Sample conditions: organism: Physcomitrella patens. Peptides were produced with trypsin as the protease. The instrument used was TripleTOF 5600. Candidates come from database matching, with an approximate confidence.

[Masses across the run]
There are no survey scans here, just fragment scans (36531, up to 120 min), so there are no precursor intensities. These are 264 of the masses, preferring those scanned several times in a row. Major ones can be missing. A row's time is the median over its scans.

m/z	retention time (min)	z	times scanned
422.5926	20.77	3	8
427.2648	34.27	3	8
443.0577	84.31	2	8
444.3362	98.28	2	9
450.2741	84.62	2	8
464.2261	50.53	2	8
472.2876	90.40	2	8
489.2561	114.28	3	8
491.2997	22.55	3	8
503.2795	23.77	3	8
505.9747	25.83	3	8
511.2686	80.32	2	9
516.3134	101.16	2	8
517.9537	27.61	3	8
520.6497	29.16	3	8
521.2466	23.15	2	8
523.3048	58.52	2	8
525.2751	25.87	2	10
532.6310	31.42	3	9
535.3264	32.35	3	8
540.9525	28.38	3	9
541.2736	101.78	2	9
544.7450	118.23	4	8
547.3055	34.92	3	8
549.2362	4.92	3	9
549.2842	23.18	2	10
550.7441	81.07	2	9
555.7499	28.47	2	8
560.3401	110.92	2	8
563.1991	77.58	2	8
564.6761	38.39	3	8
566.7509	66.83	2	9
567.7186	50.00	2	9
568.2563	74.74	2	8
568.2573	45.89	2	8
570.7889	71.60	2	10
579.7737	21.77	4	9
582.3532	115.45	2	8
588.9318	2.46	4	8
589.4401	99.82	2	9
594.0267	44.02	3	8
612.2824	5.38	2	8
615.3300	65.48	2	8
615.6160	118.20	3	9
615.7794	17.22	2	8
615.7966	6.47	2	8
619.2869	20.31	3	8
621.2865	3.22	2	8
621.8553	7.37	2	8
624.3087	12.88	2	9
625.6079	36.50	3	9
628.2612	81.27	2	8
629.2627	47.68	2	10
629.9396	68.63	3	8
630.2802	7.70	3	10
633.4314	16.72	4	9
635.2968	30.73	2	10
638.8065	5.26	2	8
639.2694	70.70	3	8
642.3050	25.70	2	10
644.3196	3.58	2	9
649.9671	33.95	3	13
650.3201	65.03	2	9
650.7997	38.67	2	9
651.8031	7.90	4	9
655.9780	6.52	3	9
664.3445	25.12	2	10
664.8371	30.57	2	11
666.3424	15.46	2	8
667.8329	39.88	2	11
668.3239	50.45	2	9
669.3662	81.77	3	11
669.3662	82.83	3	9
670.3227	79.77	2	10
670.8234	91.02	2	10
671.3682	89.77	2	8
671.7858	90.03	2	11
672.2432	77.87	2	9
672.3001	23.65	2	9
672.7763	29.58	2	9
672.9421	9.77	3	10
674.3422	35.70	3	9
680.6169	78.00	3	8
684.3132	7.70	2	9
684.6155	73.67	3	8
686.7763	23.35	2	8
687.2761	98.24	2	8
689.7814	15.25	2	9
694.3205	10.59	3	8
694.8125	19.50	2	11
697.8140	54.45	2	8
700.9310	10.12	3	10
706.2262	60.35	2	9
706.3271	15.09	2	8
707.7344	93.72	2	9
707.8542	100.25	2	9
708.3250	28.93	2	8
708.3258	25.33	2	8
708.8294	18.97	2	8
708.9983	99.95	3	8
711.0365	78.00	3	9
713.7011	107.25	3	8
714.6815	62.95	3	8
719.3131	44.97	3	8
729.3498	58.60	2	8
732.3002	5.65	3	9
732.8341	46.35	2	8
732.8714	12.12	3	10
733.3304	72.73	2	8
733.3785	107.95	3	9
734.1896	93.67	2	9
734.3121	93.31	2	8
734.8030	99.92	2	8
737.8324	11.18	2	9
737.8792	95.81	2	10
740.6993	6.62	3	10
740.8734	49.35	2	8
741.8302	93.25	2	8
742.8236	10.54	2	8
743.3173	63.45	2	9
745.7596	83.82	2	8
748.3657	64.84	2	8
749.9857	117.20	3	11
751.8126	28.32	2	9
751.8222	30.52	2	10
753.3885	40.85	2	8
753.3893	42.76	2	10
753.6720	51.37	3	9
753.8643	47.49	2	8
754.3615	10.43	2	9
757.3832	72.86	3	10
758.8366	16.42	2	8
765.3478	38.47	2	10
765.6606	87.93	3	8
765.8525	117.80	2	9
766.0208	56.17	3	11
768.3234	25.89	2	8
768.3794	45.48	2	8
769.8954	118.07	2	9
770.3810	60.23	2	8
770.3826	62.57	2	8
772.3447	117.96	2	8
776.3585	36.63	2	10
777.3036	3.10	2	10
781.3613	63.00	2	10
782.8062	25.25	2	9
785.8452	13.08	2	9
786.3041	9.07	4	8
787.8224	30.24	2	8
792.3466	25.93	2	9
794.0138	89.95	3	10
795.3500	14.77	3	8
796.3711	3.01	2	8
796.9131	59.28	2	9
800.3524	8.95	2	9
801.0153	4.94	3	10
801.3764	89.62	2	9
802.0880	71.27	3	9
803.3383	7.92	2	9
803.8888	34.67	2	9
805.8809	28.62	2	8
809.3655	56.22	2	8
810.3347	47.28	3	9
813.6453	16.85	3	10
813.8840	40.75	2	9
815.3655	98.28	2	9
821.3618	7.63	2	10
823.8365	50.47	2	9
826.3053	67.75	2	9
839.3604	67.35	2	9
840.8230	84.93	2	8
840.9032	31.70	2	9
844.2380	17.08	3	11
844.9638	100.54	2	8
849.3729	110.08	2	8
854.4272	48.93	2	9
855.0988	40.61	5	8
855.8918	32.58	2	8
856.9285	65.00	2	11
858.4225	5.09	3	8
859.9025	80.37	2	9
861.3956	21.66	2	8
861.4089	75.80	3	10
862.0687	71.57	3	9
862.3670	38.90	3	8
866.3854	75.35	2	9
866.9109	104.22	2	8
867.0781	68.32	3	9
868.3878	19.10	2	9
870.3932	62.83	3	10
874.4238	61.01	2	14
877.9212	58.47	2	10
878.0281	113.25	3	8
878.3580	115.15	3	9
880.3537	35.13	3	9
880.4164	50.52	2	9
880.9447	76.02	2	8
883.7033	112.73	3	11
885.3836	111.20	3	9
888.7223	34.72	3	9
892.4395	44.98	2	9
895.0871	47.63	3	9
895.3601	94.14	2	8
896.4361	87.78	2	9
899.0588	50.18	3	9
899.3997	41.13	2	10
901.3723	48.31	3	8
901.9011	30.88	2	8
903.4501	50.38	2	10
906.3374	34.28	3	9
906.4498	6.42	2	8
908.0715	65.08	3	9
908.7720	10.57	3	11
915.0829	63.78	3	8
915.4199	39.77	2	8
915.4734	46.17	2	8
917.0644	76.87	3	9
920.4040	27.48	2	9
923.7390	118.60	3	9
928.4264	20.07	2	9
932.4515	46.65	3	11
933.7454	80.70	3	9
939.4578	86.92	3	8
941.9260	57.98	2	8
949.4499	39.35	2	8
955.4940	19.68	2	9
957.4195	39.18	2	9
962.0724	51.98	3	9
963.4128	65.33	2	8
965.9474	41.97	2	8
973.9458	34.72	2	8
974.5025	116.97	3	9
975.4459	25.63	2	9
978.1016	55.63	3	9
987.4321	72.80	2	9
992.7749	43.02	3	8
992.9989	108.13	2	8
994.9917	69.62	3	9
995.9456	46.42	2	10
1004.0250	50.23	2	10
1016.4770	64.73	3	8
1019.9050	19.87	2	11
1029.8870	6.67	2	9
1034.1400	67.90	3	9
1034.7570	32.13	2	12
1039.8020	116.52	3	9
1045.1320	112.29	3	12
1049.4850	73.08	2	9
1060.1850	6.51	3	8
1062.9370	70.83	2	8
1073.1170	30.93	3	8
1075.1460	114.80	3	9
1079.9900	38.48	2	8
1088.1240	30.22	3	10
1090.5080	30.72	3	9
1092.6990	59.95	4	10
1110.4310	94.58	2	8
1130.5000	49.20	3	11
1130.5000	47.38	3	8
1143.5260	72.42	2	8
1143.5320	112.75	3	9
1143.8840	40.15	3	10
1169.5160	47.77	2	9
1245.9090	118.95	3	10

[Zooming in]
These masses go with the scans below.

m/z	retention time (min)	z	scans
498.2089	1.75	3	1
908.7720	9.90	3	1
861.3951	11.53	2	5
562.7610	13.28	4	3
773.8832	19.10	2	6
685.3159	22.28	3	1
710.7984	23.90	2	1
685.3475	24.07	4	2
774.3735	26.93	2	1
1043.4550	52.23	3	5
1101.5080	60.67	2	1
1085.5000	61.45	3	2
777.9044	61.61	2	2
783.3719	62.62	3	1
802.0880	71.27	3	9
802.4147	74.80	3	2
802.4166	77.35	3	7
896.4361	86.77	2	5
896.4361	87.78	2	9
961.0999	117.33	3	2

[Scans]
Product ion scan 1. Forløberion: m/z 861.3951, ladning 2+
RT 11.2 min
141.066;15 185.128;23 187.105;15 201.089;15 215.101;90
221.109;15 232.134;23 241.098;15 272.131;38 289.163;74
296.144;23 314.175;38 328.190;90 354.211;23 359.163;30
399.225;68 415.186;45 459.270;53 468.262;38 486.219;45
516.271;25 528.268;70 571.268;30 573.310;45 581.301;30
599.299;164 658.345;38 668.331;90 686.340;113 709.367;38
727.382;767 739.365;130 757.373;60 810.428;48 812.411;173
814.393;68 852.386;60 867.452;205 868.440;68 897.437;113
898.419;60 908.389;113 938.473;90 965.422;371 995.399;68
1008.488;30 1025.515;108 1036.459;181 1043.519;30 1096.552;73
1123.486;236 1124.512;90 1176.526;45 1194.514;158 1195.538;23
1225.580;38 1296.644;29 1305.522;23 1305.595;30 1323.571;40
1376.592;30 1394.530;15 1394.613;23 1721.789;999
Best match: DVIAEASAGT[+79.9663]PGGGGLGGR
Estimated confidence: high
Fragment annotation:
185.128  int(IA)
187.105  a2
215.101  b2
272.131  y3-17
289.163  y3
328.190  b3
399.225  b4
459.270  y5
528.268  b5
573.310  y7
581.301  b6-18
599.299  b6
658.345  a7
668.331  b7-18
686.340  b7
727.382  y9
739.365  b8-18
757.373  b8
810.428  y10-98
812.411  precursor-98^2
814.393  b9
852.386  precursor-18^2
867.452  y11-98
897.437  b10-98
908.389  y10
938.473  y12-98
965.422  y11
995.399  b10
1025.515  y13-98
1036.459  y12
1096.552  y14-98
1123.486  y13
1176.526  y14-18
1194.514  y14
1225.580  y15-98
1296.644  y16-98
1323.571  y15
1376.592  y16-18
1394.613  y16
1721.789  precursor

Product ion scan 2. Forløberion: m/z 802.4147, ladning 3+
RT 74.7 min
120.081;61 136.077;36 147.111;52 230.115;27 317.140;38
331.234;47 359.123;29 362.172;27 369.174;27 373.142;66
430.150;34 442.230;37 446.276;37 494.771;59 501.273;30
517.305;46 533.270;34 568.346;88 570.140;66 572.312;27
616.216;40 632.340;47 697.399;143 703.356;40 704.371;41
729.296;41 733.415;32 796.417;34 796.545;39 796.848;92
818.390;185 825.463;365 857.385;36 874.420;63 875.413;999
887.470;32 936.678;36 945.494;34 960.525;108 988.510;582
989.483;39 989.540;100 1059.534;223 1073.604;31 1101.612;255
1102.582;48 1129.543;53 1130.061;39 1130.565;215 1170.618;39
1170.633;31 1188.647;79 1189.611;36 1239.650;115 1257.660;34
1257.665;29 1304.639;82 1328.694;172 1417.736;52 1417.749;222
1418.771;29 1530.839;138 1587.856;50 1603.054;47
Best match: RVQLAEQYLSSAALGDAN[+0.9840]ADAIK
Estimated confidence: high
Fragment annotation:
120.081  b2-17^2
136.077  imm Y
147.111  y1
230.115  int(SAA)
331.234  y3
359.123  int(GDAN[+0.9840])
442.230  int(QLAE)
494.771  b8^2
517.305  y5
568.346  b5
697.399  b6
703.356  y7
796.417  precursor-18^3
818.390  y8
825.463  b7
857.385  y9-18
875.413  y9
887.470  b17^2
960.525  a8
988.510  b8
1059.534  y11
1101.612  b9
1130.061  b22^2
1130.565  y12
1170.633  b10-18
1188.647  b10
1257.660  b11-18
1304.639  y14
1328.694  b12-18
1417.736  y15
1417.749  b13
1530.839  b14
1587.856  b15

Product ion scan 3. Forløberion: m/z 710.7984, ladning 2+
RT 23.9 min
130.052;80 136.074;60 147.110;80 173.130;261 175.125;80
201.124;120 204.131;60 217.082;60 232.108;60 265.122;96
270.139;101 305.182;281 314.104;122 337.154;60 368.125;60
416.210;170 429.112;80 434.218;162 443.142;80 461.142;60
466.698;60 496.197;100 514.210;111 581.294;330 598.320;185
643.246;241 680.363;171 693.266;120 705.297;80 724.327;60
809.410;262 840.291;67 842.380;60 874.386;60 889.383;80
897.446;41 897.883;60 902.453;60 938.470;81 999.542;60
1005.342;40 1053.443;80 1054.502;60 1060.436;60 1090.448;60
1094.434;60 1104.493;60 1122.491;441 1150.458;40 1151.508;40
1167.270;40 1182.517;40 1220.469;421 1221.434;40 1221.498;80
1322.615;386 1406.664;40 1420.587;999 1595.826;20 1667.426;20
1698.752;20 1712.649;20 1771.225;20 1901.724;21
Best match: SIS[+79.9663]DEEVFETGK
Estimated confidence: high
Fragment annotation:
147.110  y1
173.130  a2
201.124  b2
204.131  y2
305.182  y3
368.125  b3
416.210  y4-18
434.218  y4
514.210  b5-98
581.294  y5
643.246  b6-98
680.363  y6
809.410  y7
840.291  b7
889.383  b8-98
1122.491  y10-98
1220.469  y10
1420.587  precursor

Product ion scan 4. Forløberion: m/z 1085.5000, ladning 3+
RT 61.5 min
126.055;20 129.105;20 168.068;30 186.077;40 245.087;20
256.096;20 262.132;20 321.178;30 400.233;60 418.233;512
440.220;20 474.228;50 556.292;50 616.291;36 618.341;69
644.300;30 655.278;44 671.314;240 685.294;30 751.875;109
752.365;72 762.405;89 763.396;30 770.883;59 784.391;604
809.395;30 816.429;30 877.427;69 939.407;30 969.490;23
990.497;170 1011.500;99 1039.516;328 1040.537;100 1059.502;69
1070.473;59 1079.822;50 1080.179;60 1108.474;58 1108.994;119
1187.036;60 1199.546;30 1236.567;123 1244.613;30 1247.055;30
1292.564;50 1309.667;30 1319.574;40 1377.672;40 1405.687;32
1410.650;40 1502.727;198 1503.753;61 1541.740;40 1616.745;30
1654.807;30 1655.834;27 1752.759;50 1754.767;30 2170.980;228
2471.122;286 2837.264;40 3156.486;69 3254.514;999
Best match: RGNEVDIPSAPTAS[+79.9663]YNPNDSVLDGSSLPSSK
Estimated confidence: medium
Next best: RGNEVDIPSAPT[+79.9663]ASYNPNDSVLDGSSLPSSK (very low)
The site of the modification is ambiguous.
Fragment annotation (top candidate):
321.178  y3
418.233  y4
556.292  b5
618.341  y6
671.314  b6
751.875  y15^2
762.405  y8
770.883  b15-98^2
784.391  b7
877.427  y9
990.497  y10
1039.516  b10
1059.502  y21-98^2
1079.822  precursor-17^3
1108.474  y21^2
1247.055  b23^2
1377.672  b14-98
1405.687  y14
1502.727  y15
1616.745  y16
1654.807  b16-98
1752.759  b16
2471.122  y24
2837.264  b27

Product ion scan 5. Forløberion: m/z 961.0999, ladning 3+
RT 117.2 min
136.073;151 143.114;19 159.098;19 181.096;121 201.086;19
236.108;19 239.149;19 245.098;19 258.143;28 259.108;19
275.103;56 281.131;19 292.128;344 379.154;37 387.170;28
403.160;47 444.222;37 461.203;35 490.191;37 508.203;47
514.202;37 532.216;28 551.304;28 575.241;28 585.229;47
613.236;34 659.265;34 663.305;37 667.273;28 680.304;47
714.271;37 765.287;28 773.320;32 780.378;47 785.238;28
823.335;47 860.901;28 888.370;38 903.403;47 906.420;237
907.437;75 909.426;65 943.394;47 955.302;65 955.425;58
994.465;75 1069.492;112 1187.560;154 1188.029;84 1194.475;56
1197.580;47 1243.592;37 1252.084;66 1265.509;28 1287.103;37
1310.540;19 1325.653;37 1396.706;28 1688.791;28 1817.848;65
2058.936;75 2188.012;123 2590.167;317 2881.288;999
Best match: YQSEWEAAVEEYAQKYPEEGAEFK
Estimated confidence: high
Fragment annotation:
136.073  imm Y
201.086  int(EA)
275.103  b2-17
292.128  b2
379.154  b3
387.170  int(WEA)
403.160  int(SEW)
490.191  b4-18
508.203  b4
663.305  y6-17
780.378  y13^2
823.335  b6
906.420  y8
909.426  y15^2
955.425  precursor-17^3
994.465  y17^2
1069.492  y9
1187.560  y20^2
1197.580  y10
1252.084  y21^2
1325.653  y11
1688.791  y14
1817.848  y15
2058.936  y18
2188.012  y19
2590.167  y22
2881.288  precursor

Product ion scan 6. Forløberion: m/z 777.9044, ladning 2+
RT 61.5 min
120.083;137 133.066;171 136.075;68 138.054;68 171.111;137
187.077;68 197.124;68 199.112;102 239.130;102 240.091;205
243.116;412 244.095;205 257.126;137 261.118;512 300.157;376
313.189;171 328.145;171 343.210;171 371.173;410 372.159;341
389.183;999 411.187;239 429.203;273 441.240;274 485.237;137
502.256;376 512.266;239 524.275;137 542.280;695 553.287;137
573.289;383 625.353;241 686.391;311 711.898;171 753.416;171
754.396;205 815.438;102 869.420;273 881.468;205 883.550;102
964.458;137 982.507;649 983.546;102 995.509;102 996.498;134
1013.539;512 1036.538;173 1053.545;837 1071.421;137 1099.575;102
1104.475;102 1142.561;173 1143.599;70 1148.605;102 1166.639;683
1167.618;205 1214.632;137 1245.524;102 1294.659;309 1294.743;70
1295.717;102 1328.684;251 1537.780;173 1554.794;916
Best match: IGELEPTELAIQQN
Estimated confidence: high
Fragment annotation:
171.111  b2
244.095  y2-17
261.118  y2
300.157  b3
313.189  int(AIQ)
389.183  y3
485.237  y4-17
502.256  y4
524.275  b5-18
542.280  b5
573.289  y5
625.353  int(PTELAI)
686.391  y6
815.438  y7
869.420  b8
982.507  b9
995.509  y9-18
996.498  y9-17
1013.539  y9
1053.545  b10
1142.561  y10
1148.605  b11-18
1166.639  b11
1554.794  precursor

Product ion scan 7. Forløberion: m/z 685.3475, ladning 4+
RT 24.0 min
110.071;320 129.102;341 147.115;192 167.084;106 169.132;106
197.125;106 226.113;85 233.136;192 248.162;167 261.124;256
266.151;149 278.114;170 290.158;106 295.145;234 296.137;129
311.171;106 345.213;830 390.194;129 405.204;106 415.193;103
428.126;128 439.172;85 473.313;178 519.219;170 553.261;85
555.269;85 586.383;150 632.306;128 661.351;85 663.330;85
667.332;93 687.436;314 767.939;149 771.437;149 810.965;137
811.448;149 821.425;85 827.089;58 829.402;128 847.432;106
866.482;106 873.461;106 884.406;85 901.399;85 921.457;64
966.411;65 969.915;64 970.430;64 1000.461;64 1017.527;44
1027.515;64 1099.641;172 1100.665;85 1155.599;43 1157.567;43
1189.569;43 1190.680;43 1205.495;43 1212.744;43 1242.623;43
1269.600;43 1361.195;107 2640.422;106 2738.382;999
Best match: M[+15.9949]LS[+79.9663]PQHSLQSPSHIGQNLTLKPTK
Estimated confidence: high
Fragment annotation:
110.071  imm H
129.102  y1-18
147.115  y1
233.136  a2
248.162  y2
261.124  b2
345.213  y3
428.126  b3
439.172  b7^2
473.313  y4
555.269  b5-98
586.383  y5
687.436  y6
810.965  y15^2
866.482  y16-17^2
969.915  b17^2
1099.641  y10
1205.495  b10
1212.744  y11
2738.382  precursor

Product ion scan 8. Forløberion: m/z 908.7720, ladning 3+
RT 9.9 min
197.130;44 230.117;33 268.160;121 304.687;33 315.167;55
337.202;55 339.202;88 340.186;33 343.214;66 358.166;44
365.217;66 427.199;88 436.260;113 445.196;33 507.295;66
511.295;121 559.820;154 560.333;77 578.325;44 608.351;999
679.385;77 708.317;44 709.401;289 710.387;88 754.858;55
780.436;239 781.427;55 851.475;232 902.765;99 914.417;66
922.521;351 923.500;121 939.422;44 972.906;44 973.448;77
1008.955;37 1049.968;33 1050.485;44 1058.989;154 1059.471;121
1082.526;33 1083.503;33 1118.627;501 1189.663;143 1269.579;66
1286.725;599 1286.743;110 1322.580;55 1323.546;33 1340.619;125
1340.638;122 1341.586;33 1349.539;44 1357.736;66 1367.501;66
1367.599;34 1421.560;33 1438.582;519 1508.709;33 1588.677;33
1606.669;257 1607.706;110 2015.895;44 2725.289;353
Best match: TGAGAS[+79.9663]PPSSSGTTQAPAPVAAATPPAPAR
Estimated confidence: very low
Next best: TGAGASPPS[+79.9663]SSGTTQAPAPVAAATPPAPAR (very low); TGAGASPPSS[+79.9663]SGTTQAPAPVAAATPPAPAR (very low); TGAGASPPSSS[+79.9663]GTTQAPAPVAAATPPAPAR (very low)
The site of the modification is ambiguous.
Fragment annotation (top candidate):
197.130  int(PV)
230.117  b3
315.167  int(AAAT)
339.202  int(APVA)
343.214  y3
358.166  b5
365.217  int(PAPV)
427.199  b6-98
507.295  int(PAPVAA)
511.295  y5
559.820  y12^2
608.351  y6
679.385  y15^2
709.401  y7
780.436  y8
851.475  y9
902.765  precursor-18^3
922.521  y10
939.422  b12-98
1118.627  y12
1189.663  y13
1269.579  b15-98
1286.725  y14
1340.619  b16-98
1349.539  b15-18
1357.736  y15
1421.560  b16-17
1438.582  b16
1508.709  b18-98
1588.677  b18-18
1606.669  b18
2015.895  b23

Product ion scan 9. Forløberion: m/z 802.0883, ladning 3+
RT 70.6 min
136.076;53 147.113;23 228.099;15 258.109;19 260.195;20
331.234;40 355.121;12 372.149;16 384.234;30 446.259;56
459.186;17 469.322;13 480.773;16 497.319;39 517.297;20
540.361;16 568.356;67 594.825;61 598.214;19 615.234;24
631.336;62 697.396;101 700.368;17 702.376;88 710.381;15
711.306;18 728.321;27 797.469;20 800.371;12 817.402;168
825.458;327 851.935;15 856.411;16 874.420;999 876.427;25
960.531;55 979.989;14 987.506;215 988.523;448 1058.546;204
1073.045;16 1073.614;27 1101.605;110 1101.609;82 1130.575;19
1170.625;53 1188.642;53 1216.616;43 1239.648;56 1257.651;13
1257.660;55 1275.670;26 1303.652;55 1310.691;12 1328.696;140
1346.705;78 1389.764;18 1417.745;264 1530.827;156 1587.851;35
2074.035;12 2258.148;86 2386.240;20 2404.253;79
Against scan 2, the neutral mass is about 0.98 Da lighter. Recurring here: scan 2's b9, b10, b13, b14, b15, y1, y3 and y5. Moved by the same mass: scan 2's y7 to 702.376, y8 to 817.402, y9 to 874.420, y11 to 1058.546, y14 to 1303.652.
Best match: RVQLAEQYLSSAALGDANADAIK
Estimated confidence: high
Fragment annotation:
136.076  imm Y
147.113  y1
258.109  int(EQ)
260.195  y2
331.234  y3
372.149  int(DANA)
384.234  b3
446.259  y4
469.322  a4
497.319  b4
517.297  y5
540.361  a5
568.356  b5
594.825  b10^2
631.336  y6
697.396  b6
700.368  b13-18^2
702.376  y7
800.371  y8-17
817.402  y8
825.458  b7
851.935  b16^2
856.411  y9-18
874.420  y9
960.531  a8
979.989  b19^2
987.506  y10
988.523  b8
1058.546  y11
1073.045  b21^2
1073.614  a9
1101.605  b9
1170.625  b10-18
1188.642  b10
1216.616  y13
1257.660  b11-18
1275.670  b11
1303.652  y14
1328.696  b12-18
1346.705  b12
1417.745  b13
1530.827  b14
1587.851  b15
2074.035  b20
2258.148  b22
2404.253  precursor

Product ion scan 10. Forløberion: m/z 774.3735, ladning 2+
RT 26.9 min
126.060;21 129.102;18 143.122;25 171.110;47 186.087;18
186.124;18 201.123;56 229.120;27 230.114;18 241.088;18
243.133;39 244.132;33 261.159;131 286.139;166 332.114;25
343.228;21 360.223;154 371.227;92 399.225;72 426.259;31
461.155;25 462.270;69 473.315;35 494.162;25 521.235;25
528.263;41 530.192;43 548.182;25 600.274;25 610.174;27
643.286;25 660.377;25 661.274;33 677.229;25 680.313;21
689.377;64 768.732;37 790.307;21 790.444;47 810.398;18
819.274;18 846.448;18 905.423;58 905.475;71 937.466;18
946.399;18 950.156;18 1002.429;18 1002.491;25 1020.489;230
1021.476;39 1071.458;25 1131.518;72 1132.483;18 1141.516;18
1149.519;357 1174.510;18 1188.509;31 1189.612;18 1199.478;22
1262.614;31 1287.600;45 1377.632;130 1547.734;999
Best match: VADIQ[+0.9840]DDTSEIVGGK
Estimated confidence: high
Fragment annotation:
129.102  y1-18
171.110  b2
186.124  y2-18
201.123  int(DI-28)
229.120  int(DI)
243.133  int(IQ[+0.9840])
244.132  y3-17
261.159  y3
286.139  b3
360.223  y4
371.227  a4
399.225  b4
473.315  y5
528.263  b5
643.286  b6
680.313  y13-18^2
689.377  y7
790.444  y8
905.475  y9
946.399  b9
1002.491  y10-18
1020.489  y10
1131.518  y11-18
1132.483  y11-17
1149.519  y11
1188.509  b11
1262.614  y12
1287.600  b12
1377.632  y13
1547.734  precursor

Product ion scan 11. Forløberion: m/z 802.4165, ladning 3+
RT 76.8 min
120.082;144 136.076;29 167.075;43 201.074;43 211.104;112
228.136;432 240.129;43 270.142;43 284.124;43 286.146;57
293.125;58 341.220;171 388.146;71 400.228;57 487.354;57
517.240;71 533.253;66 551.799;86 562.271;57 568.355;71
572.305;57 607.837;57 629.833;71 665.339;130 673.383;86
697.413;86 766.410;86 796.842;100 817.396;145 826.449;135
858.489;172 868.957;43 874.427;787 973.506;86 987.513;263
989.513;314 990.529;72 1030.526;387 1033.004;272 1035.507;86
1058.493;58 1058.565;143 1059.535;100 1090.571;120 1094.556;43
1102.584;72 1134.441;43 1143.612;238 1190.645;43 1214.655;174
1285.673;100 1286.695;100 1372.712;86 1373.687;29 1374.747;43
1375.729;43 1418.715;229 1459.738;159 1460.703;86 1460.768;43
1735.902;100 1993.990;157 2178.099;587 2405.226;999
Best match: not identified

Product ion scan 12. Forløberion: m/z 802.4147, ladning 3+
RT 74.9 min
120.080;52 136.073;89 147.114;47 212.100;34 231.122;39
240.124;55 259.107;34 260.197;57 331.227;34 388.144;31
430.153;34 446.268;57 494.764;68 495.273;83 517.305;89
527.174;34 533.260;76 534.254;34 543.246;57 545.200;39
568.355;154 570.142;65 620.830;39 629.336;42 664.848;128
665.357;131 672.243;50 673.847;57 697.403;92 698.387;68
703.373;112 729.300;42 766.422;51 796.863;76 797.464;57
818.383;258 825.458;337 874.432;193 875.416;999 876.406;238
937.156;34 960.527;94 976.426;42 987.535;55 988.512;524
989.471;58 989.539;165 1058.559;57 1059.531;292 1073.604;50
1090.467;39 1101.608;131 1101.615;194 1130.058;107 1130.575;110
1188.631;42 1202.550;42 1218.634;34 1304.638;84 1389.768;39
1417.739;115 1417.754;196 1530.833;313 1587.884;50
The same precursor as scan 2 and at about the same time. Shared peaks include scan 2's y1, y5, y7, y8, y9, y11, y12 and y14.
Best match: RVQLAEQYLSSAALGDAN[+0.9840]ADAIK
Estimated confidence: fairly high
Fragment annotation:
120.080  b2-17^2
136.073  imm Y
147.114  y1
260.197  y2
446.268  y4
494.764  b8^2
517.305  y5
534.254  int(EQYL)
568.355  b5
629.336  b11-18^2
664.848  b12-18^2
673.847  b12^2
697.403  b6
703.373  y7
797.464  a7
818.383  y8
825.458  b7
875.416  y9
960.527  a8
988.512  b8
1059.531  y11
1073.604  a9
1101.608  b9
1130.058  b22^2
1130.575  y12
1188.631  b10
1304.638  y14
1417.739  b13
1530.833  b14

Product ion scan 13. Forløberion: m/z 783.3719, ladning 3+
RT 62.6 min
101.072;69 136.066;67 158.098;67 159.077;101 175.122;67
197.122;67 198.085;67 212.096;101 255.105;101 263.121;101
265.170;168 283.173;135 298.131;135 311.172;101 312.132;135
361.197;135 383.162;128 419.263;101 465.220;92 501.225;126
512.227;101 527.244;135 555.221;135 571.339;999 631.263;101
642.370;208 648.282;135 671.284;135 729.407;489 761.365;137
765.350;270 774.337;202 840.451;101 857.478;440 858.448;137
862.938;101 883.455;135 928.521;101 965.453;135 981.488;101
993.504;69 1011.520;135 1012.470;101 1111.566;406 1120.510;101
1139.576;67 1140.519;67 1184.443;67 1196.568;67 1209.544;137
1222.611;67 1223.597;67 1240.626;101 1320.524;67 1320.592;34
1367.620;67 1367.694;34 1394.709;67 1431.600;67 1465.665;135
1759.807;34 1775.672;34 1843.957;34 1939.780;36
Best match: GPGVSEGSLVQQGS[+79.9663]GAQSAPIWR
Estimated confidence: high
Fragment annotation:
101.072  imm Q
159.077  int(SA)
175.122  y1
311.172  b4
361.197  y2
527.244  b6
571.339  y4
642.370  y5
729.407  y6
840.451  y7-17
857.478  y7
883.455  b10
993.504  b11-18
1011.520  b11
1111.566  y11-98
1139.576  b12
1196.568  b13
1209.544  y11
1320.592  y12-17
1367.694  y13-98
1465.665  y13

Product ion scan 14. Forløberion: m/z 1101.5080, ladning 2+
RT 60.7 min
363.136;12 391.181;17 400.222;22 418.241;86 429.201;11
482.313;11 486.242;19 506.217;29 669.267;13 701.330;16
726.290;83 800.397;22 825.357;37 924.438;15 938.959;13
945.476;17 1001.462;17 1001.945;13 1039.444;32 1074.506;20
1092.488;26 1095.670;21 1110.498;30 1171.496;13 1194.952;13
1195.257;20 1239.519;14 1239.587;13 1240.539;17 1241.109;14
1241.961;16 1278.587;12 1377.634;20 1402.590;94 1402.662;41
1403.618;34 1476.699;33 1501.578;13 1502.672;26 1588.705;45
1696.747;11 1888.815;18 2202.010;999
Best match: VTLGDQSVYEADVVGYDEDK
Estimated confidence: high
Fragment annotation:
391.181  y3
506.217  y4
669.267  y5
726.290  y6
825.357  y7
924.438  y8
945.476  b9-18
1001.462  y18^2
1039.444  y9
1074.506  b10-18
1092.488  precursor-18^2
1110.498  y10
1239.519  y11
1278.587  b12
1377.634  b13
1402.590  y12
1476.699  b14
1588.705  y14
1888.815  y17
2202.010  precursor

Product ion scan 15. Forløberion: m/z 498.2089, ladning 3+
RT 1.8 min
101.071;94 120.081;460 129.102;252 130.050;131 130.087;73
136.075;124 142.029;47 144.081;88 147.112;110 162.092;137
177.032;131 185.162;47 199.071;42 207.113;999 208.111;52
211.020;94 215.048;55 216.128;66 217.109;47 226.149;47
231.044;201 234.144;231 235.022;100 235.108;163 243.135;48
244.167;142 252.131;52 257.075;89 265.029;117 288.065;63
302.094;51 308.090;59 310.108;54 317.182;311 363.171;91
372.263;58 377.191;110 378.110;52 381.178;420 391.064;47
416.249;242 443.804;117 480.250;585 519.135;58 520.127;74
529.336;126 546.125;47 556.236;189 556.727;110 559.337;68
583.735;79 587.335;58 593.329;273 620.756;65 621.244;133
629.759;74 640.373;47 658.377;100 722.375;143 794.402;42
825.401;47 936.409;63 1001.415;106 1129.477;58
Best match: SFQC[+305.0682]ELVM[+15.9949]SK
Estimated confidence: fairly high
Fragment annotation:
101.071  imm Q
120.081  imm F
129.102  y1-18
130.087  y1-17
147.112  y1
207.113  a2
234.144  y2
235.108  b2
243.135  int(EL)
317.182  y3-64
363.171  b3
381.178  y3
416.249  y4-64
480.250  y4
529.336  y5-64
556.727  y7-18^2
593.329  y5
620.756  y8-18^2
621.244  y8-17^2
629.759  y8^2
658.377  y6-64
722.375  y6

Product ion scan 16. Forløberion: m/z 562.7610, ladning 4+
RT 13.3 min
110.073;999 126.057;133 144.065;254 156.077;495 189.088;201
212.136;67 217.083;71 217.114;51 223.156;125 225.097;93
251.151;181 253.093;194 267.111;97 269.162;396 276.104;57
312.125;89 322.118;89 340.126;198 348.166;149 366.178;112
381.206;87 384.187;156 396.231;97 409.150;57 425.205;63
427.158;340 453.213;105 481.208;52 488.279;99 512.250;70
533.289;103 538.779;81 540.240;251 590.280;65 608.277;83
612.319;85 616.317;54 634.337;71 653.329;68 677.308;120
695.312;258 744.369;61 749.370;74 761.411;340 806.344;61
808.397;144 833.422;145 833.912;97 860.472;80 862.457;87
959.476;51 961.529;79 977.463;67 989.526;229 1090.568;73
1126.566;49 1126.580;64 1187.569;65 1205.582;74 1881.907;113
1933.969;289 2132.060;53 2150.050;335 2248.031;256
Best match: DTGS[+79.9663]IRHIDVEHLSSHDIH
Estimated confidence: fairly high
Fragment annotation:
110.073  imm H
156.077  y1
189.088  a2
217.083  b2
225.097  int(SH)
251.151  y2-18
253.093  int(HD)
267.111  int(EH)
269.162  y2
340.126  int(SHD)
366.178  y3-18
384.187  y3
427.158  int(SSHD)
453.213  int(SHDI)
481.208  int(DVEH)
538.779  b10-98^2
590.280  y5-18
608.277  y5
612.319  b6-98
677.308  y6-18
695.312  y6
749.370  b7-98
808.397  y7
862.457  b8-98
977.463  b9-98
1205.582  b11-98
1881.907  b17-98
1933.969  y17-98
2248.031  precursor

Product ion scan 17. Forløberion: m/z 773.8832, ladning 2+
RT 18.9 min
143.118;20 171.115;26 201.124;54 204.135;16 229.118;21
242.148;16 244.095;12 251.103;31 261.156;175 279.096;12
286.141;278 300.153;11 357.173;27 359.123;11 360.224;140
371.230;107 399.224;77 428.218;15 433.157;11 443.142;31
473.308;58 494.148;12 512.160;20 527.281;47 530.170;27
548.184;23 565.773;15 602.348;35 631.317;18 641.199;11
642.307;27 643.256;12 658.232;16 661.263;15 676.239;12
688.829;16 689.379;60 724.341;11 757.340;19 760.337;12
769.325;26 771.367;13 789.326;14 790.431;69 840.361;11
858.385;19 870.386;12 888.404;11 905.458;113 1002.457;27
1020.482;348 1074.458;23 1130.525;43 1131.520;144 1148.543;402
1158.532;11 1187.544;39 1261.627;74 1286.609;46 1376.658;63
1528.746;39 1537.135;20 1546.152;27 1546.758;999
Relative to scan 10, this peptide measures about 0.98 Da lighter. Shared peaks include that scan's b4, y3, y4, y5, y7, y8, y9 and y10. Moved by the same mass: that scan's b5 to 527.281, b6 to 642.307, b11 to 1187.544, b12 to 1286.609, y11 to 1148.543.
Best match: VADIQDDTSEIVGGK
Estimated confidence: high
Fragment annotation:
143.118  a2
171.115  b2
201.124  int(DI-28)
204.135  y2
229.118  int(DI)
242.148  int(IQ)
244.095  int(QD)
261.156  y3
286.141  b3
300.153  int(ADI)
359.123  int(QDD)
360.224  y4
371.230  a4
399.224  b4
433.157  int(DTSE)
473.308  y5
527.281  b5
565.773  y11-18^2
602.348  y6
631.317  y12^2
642.307  b6
688.829  y13^2
689.379  y7
757.340  b7
790.431  y8
858.385  b8
905.458  y9
1020.482  y10
1074.458  b10
1130.525  y11-18
1131.520  y11-17
1148.543  y11
1187.544  b11
1261.627  y12
1286.609  b12
1376.658  y13
1546.758  precursor

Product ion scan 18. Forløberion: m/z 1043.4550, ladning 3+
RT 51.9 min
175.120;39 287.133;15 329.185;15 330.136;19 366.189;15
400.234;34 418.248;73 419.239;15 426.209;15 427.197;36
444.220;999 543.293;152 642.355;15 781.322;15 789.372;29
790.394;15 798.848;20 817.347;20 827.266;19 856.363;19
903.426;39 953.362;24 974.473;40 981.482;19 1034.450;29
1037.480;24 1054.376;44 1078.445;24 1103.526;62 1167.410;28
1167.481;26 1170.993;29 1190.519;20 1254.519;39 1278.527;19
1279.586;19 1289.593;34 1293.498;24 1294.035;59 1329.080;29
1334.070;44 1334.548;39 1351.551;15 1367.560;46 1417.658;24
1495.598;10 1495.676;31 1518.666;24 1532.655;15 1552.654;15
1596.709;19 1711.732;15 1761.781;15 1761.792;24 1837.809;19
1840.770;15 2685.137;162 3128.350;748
Best match: TTDC[+305.0682]TGGILSIQTDQGEEANM[+15.9949]VVPGDR
Estimated confidence: medium
Fragment annotation:
175.120  y1
329.185  int(SIQ)
330.136  y3-17
426.209  y4-18
427.197  y4-17
444.220  y4
543.293  y5
642.355  y6
817.347  y15^2
827.266  b5
903.426  y8
974.473  y9
1054.376  b8
1103.526  y10
1167.481  b9
1254.519  b10
1289.593  y12
1367.560  b11
1417.658  y13
1495.676  b12
1532.655  y14
1596.709  b13
1711.732  b14
1761.781  y16
2685.137  b23
3128.350  precursor

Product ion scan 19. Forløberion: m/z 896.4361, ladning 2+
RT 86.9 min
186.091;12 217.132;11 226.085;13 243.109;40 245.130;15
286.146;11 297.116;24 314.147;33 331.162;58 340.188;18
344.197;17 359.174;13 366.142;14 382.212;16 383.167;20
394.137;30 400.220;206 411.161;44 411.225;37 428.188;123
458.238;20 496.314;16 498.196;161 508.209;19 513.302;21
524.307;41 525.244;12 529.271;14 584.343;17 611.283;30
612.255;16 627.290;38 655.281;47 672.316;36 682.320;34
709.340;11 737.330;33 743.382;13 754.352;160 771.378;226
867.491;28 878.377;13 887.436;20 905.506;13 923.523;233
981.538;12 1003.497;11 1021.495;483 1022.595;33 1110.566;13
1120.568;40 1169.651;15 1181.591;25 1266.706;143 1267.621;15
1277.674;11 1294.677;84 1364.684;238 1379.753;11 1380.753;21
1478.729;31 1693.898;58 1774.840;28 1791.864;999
Best match: ANQNPFVPLEALPSS[+79.9663]K
Estimated confidence: low
Next best: ANQNPFVPLEALPS[+79.9663]SK (very low)
The site of the modification is ambiguous.
Fragment annotation (top candidate):
186.091  b2
217.132  int(PF-28)
243.109  int(NQ)
245.130  int(PF)
286.146  a3
297.116  b3-17
314.147  b3
340.188  int(PLE)
344.197  int(PFV)
359.174  int(NPF)
400.220  y4-98
411.161  b4-17
411.225  int(PLEA)
428.188  b4
458.238  int(NPFV)
498.196  y4
508.209  b5-17
513.302  y5-98
524.307  int(PLEAL)
525.244  b5
584.343  y6-98
611.283  y5
655.281  b6-17
672.316  b6
682.320  y6
743.382  a7
754.352  b7-17
771.378  b7
887.436  precursor-18^2
923.523  y9-98
1003.497  y9-18
1021.495  y9
1022.595  y10-98
1110.566  b10
1120.568  y10
1169.651  y11-98
1181.591  b11
1266.706  y12-98
1267.621  y11
1277.674  b12-17
1294.677  b12
1364.684  y12
1380.753  y13-98
1478.729  y13
1791.864  precursor

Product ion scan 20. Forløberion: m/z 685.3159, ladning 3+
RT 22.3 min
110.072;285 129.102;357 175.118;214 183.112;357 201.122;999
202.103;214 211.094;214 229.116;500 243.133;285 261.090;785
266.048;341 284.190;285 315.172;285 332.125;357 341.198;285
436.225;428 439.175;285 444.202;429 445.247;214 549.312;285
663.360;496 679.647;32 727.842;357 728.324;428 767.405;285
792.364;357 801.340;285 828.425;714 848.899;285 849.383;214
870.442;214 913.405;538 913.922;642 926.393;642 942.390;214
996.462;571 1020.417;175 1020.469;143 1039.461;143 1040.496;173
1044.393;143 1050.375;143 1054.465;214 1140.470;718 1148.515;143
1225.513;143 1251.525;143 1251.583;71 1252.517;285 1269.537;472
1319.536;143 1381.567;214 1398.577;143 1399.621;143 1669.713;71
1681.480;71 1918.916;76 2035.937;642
Best match: EVLEGKEPTC[+305.0682]NIFNR
Estimated confidence: fairly high
Fragment annotation:
175.118  y1
201.122  a2
229.116  b2
436.225  y3
549.312  y4
663.360  y5
679.647  precursor-17^3
767.405  b7-18
792.364  y11^2
801.340  b12-17^2
913.405  y13^2
1251.525  y8-18
1252.517  y8-17
1269.537  y8
1381.567  y9-17
1398.577  y9

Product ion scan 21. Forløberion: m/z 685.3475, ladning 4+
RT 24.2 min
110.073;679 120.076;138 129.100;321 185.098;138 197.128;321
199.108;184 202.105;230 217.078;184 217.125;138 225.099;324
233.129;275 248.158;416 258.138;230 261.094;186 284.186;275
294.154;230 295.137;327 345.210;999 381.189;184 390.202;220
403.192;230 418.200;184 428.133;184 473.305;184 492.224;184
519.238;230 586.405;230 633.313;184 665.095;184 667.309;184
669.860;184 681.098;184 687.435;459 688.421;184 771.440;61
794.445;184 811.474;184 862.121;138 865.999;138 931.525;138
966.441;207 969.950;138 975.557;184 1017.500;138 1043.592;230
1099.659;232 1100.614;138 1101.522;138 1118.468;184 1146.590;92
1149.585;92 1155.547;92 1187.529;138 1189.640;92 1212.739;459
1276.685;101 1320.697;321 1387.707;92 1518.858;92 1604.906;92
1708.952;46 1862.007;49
Same precursor as scan 7 and at about the same time. Shared peaks include that scan's b3, y2, y3, y4, y6, y10 and y11.
Best match: M[+15.9949]LS[+79.9663]PQHSLQSPSHIGQNLTLKPTK
Estimated confidence: medium
Next best: M[+15.9949]LSPQHS[+79.9663]LQSPSHIGQNLTLKPTK (very low); M[+15.9949]LSPQHSLQS[+79.9663]PSHIGQNLTLKPTK (very low)
The site of the modification is ambiguous.
Fragment annotation (top candidate):
110.073  imm H
129.100  y1-18
197.128  b2-64
233.129  a2
248.158  y2
345.210  y3
428.133  b3
473.305  y4
681.098  precursor-17^4
687.435  y6
931.525  y17^2
1043.592  y19^2
1099.659  y10
1118.468  b9
1212.739  y11

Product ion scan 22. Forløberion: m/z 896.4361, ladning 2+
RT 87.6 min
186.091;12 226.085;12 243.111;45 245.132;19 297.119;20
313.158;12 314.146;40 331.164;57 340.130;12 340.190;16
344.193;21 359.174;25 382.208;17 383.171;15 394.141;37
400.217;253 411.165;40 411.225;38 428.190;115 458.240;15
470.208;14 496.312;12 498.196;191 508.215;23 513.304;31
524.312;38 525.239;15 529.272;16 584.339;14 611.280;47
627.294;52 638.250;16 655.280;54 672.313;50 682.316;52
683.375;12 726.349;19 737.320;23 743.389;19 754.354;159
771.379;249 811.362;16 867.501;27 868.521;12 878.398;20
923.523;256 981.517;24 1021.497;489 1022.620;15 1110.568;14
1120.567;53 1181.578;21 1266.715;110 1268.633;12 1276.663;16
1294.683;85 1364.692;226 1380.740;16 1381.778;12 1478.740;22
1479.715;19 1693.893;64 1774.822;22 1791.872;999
Best match: ANQNPFVPLEALPSS[+79.9663]K
Estimated confidence: low
Next best: ANQNPFVPLEALPS[+79.9663]SK (low)
The site of the modification is ambiguous.
Fragment annotation (top candidate):
186.091  b2
243.111  int(NQ)
297.119  b3-17
314.146  b3
340.190  int(PLE)
359.174  int(NPF)
400.217  y4-98
411.165  b4-17
411.225  int(PLEA)
428.190  b4
458.240  int(NPFV)
498.196  y4
508.215  b5-17
513.304  y5-98
524.312  int(PLEAL)
525.239  b5
584.339  y6-98
611.280  y5
655.280  b6-17
672.313  b6
682.316  y6
683.375  int(PFVPLE)
743.389  a7
754.354  b7-17
771.379  b7
811.362  y7
923.523  y9-98
981.517  b9
1021.497  y9
1110.568  b10
1120.567  y10
1266.715  y12-98
1276.663  b12-18
1294.683  b12
1364.692  y12
1380.740  y13-98
1791.872  precursor

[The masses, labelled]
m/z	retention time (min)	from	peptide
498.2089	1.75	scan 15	SFQC[+305.0682]ELVM[+15.9949]SK
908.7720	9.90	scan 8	TGAGAS[+79.9663]PPSSSGTTQAPAPVAAATPPAPAR (site uncertain)
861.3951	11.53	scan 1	DVIAEASAGT[+79.9663]PGGGGLGGR
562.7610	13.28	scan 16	DTGS[+79.9663]IRHIDVEHLSSHDIH
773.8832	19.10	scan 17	VADIQDDTSEIVGGK
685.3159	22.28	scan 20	EVLEGKEPTC[+305.0682]NIFNR
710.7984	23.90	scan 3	SIS[+79.9663]DEEVFETGK
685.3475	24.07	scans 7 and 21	M[+15.9949]LS[+79.9663]PQHSLQSPSHIGQNLTLKPTK
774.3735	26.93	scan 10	VADIQ[+0.9840]DDTSEIVGGK
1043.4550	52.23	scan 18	TTDC[+305.0682]TGGILSIQTDQGEEANM[+15.9949]VVPGDR (uncertain)
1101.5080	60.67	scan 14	VTLGDQSVYEADVVGYDEDK
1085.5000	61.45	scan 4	RGNEVDIPSAPTAS[+79.9663]YNPNDSVLDGSSLPSSK (site uncertain)
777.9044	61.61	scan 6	IGELEPTELAIQQN
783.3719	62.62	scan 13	GPGVSEGSLVQQGS[+79.9663]GAQSAPIWR
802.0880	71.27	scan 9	RVQLAEQYLSSAALGDANADAIK
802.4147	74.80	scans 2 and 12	RVQLAEQYLSSAALGDAN[+0.9840]ADAIK
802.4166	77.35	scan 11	no label
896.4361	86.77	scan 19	ANQNPFVPLEALPSS[+79.9663]K (site uncertain)
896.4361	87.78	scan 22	ANQNPFVPLEALPSS[+79.9663]K (site uncertain)
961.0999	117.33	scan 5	YQSEWEAAVEEYAQKYPEEGAEFK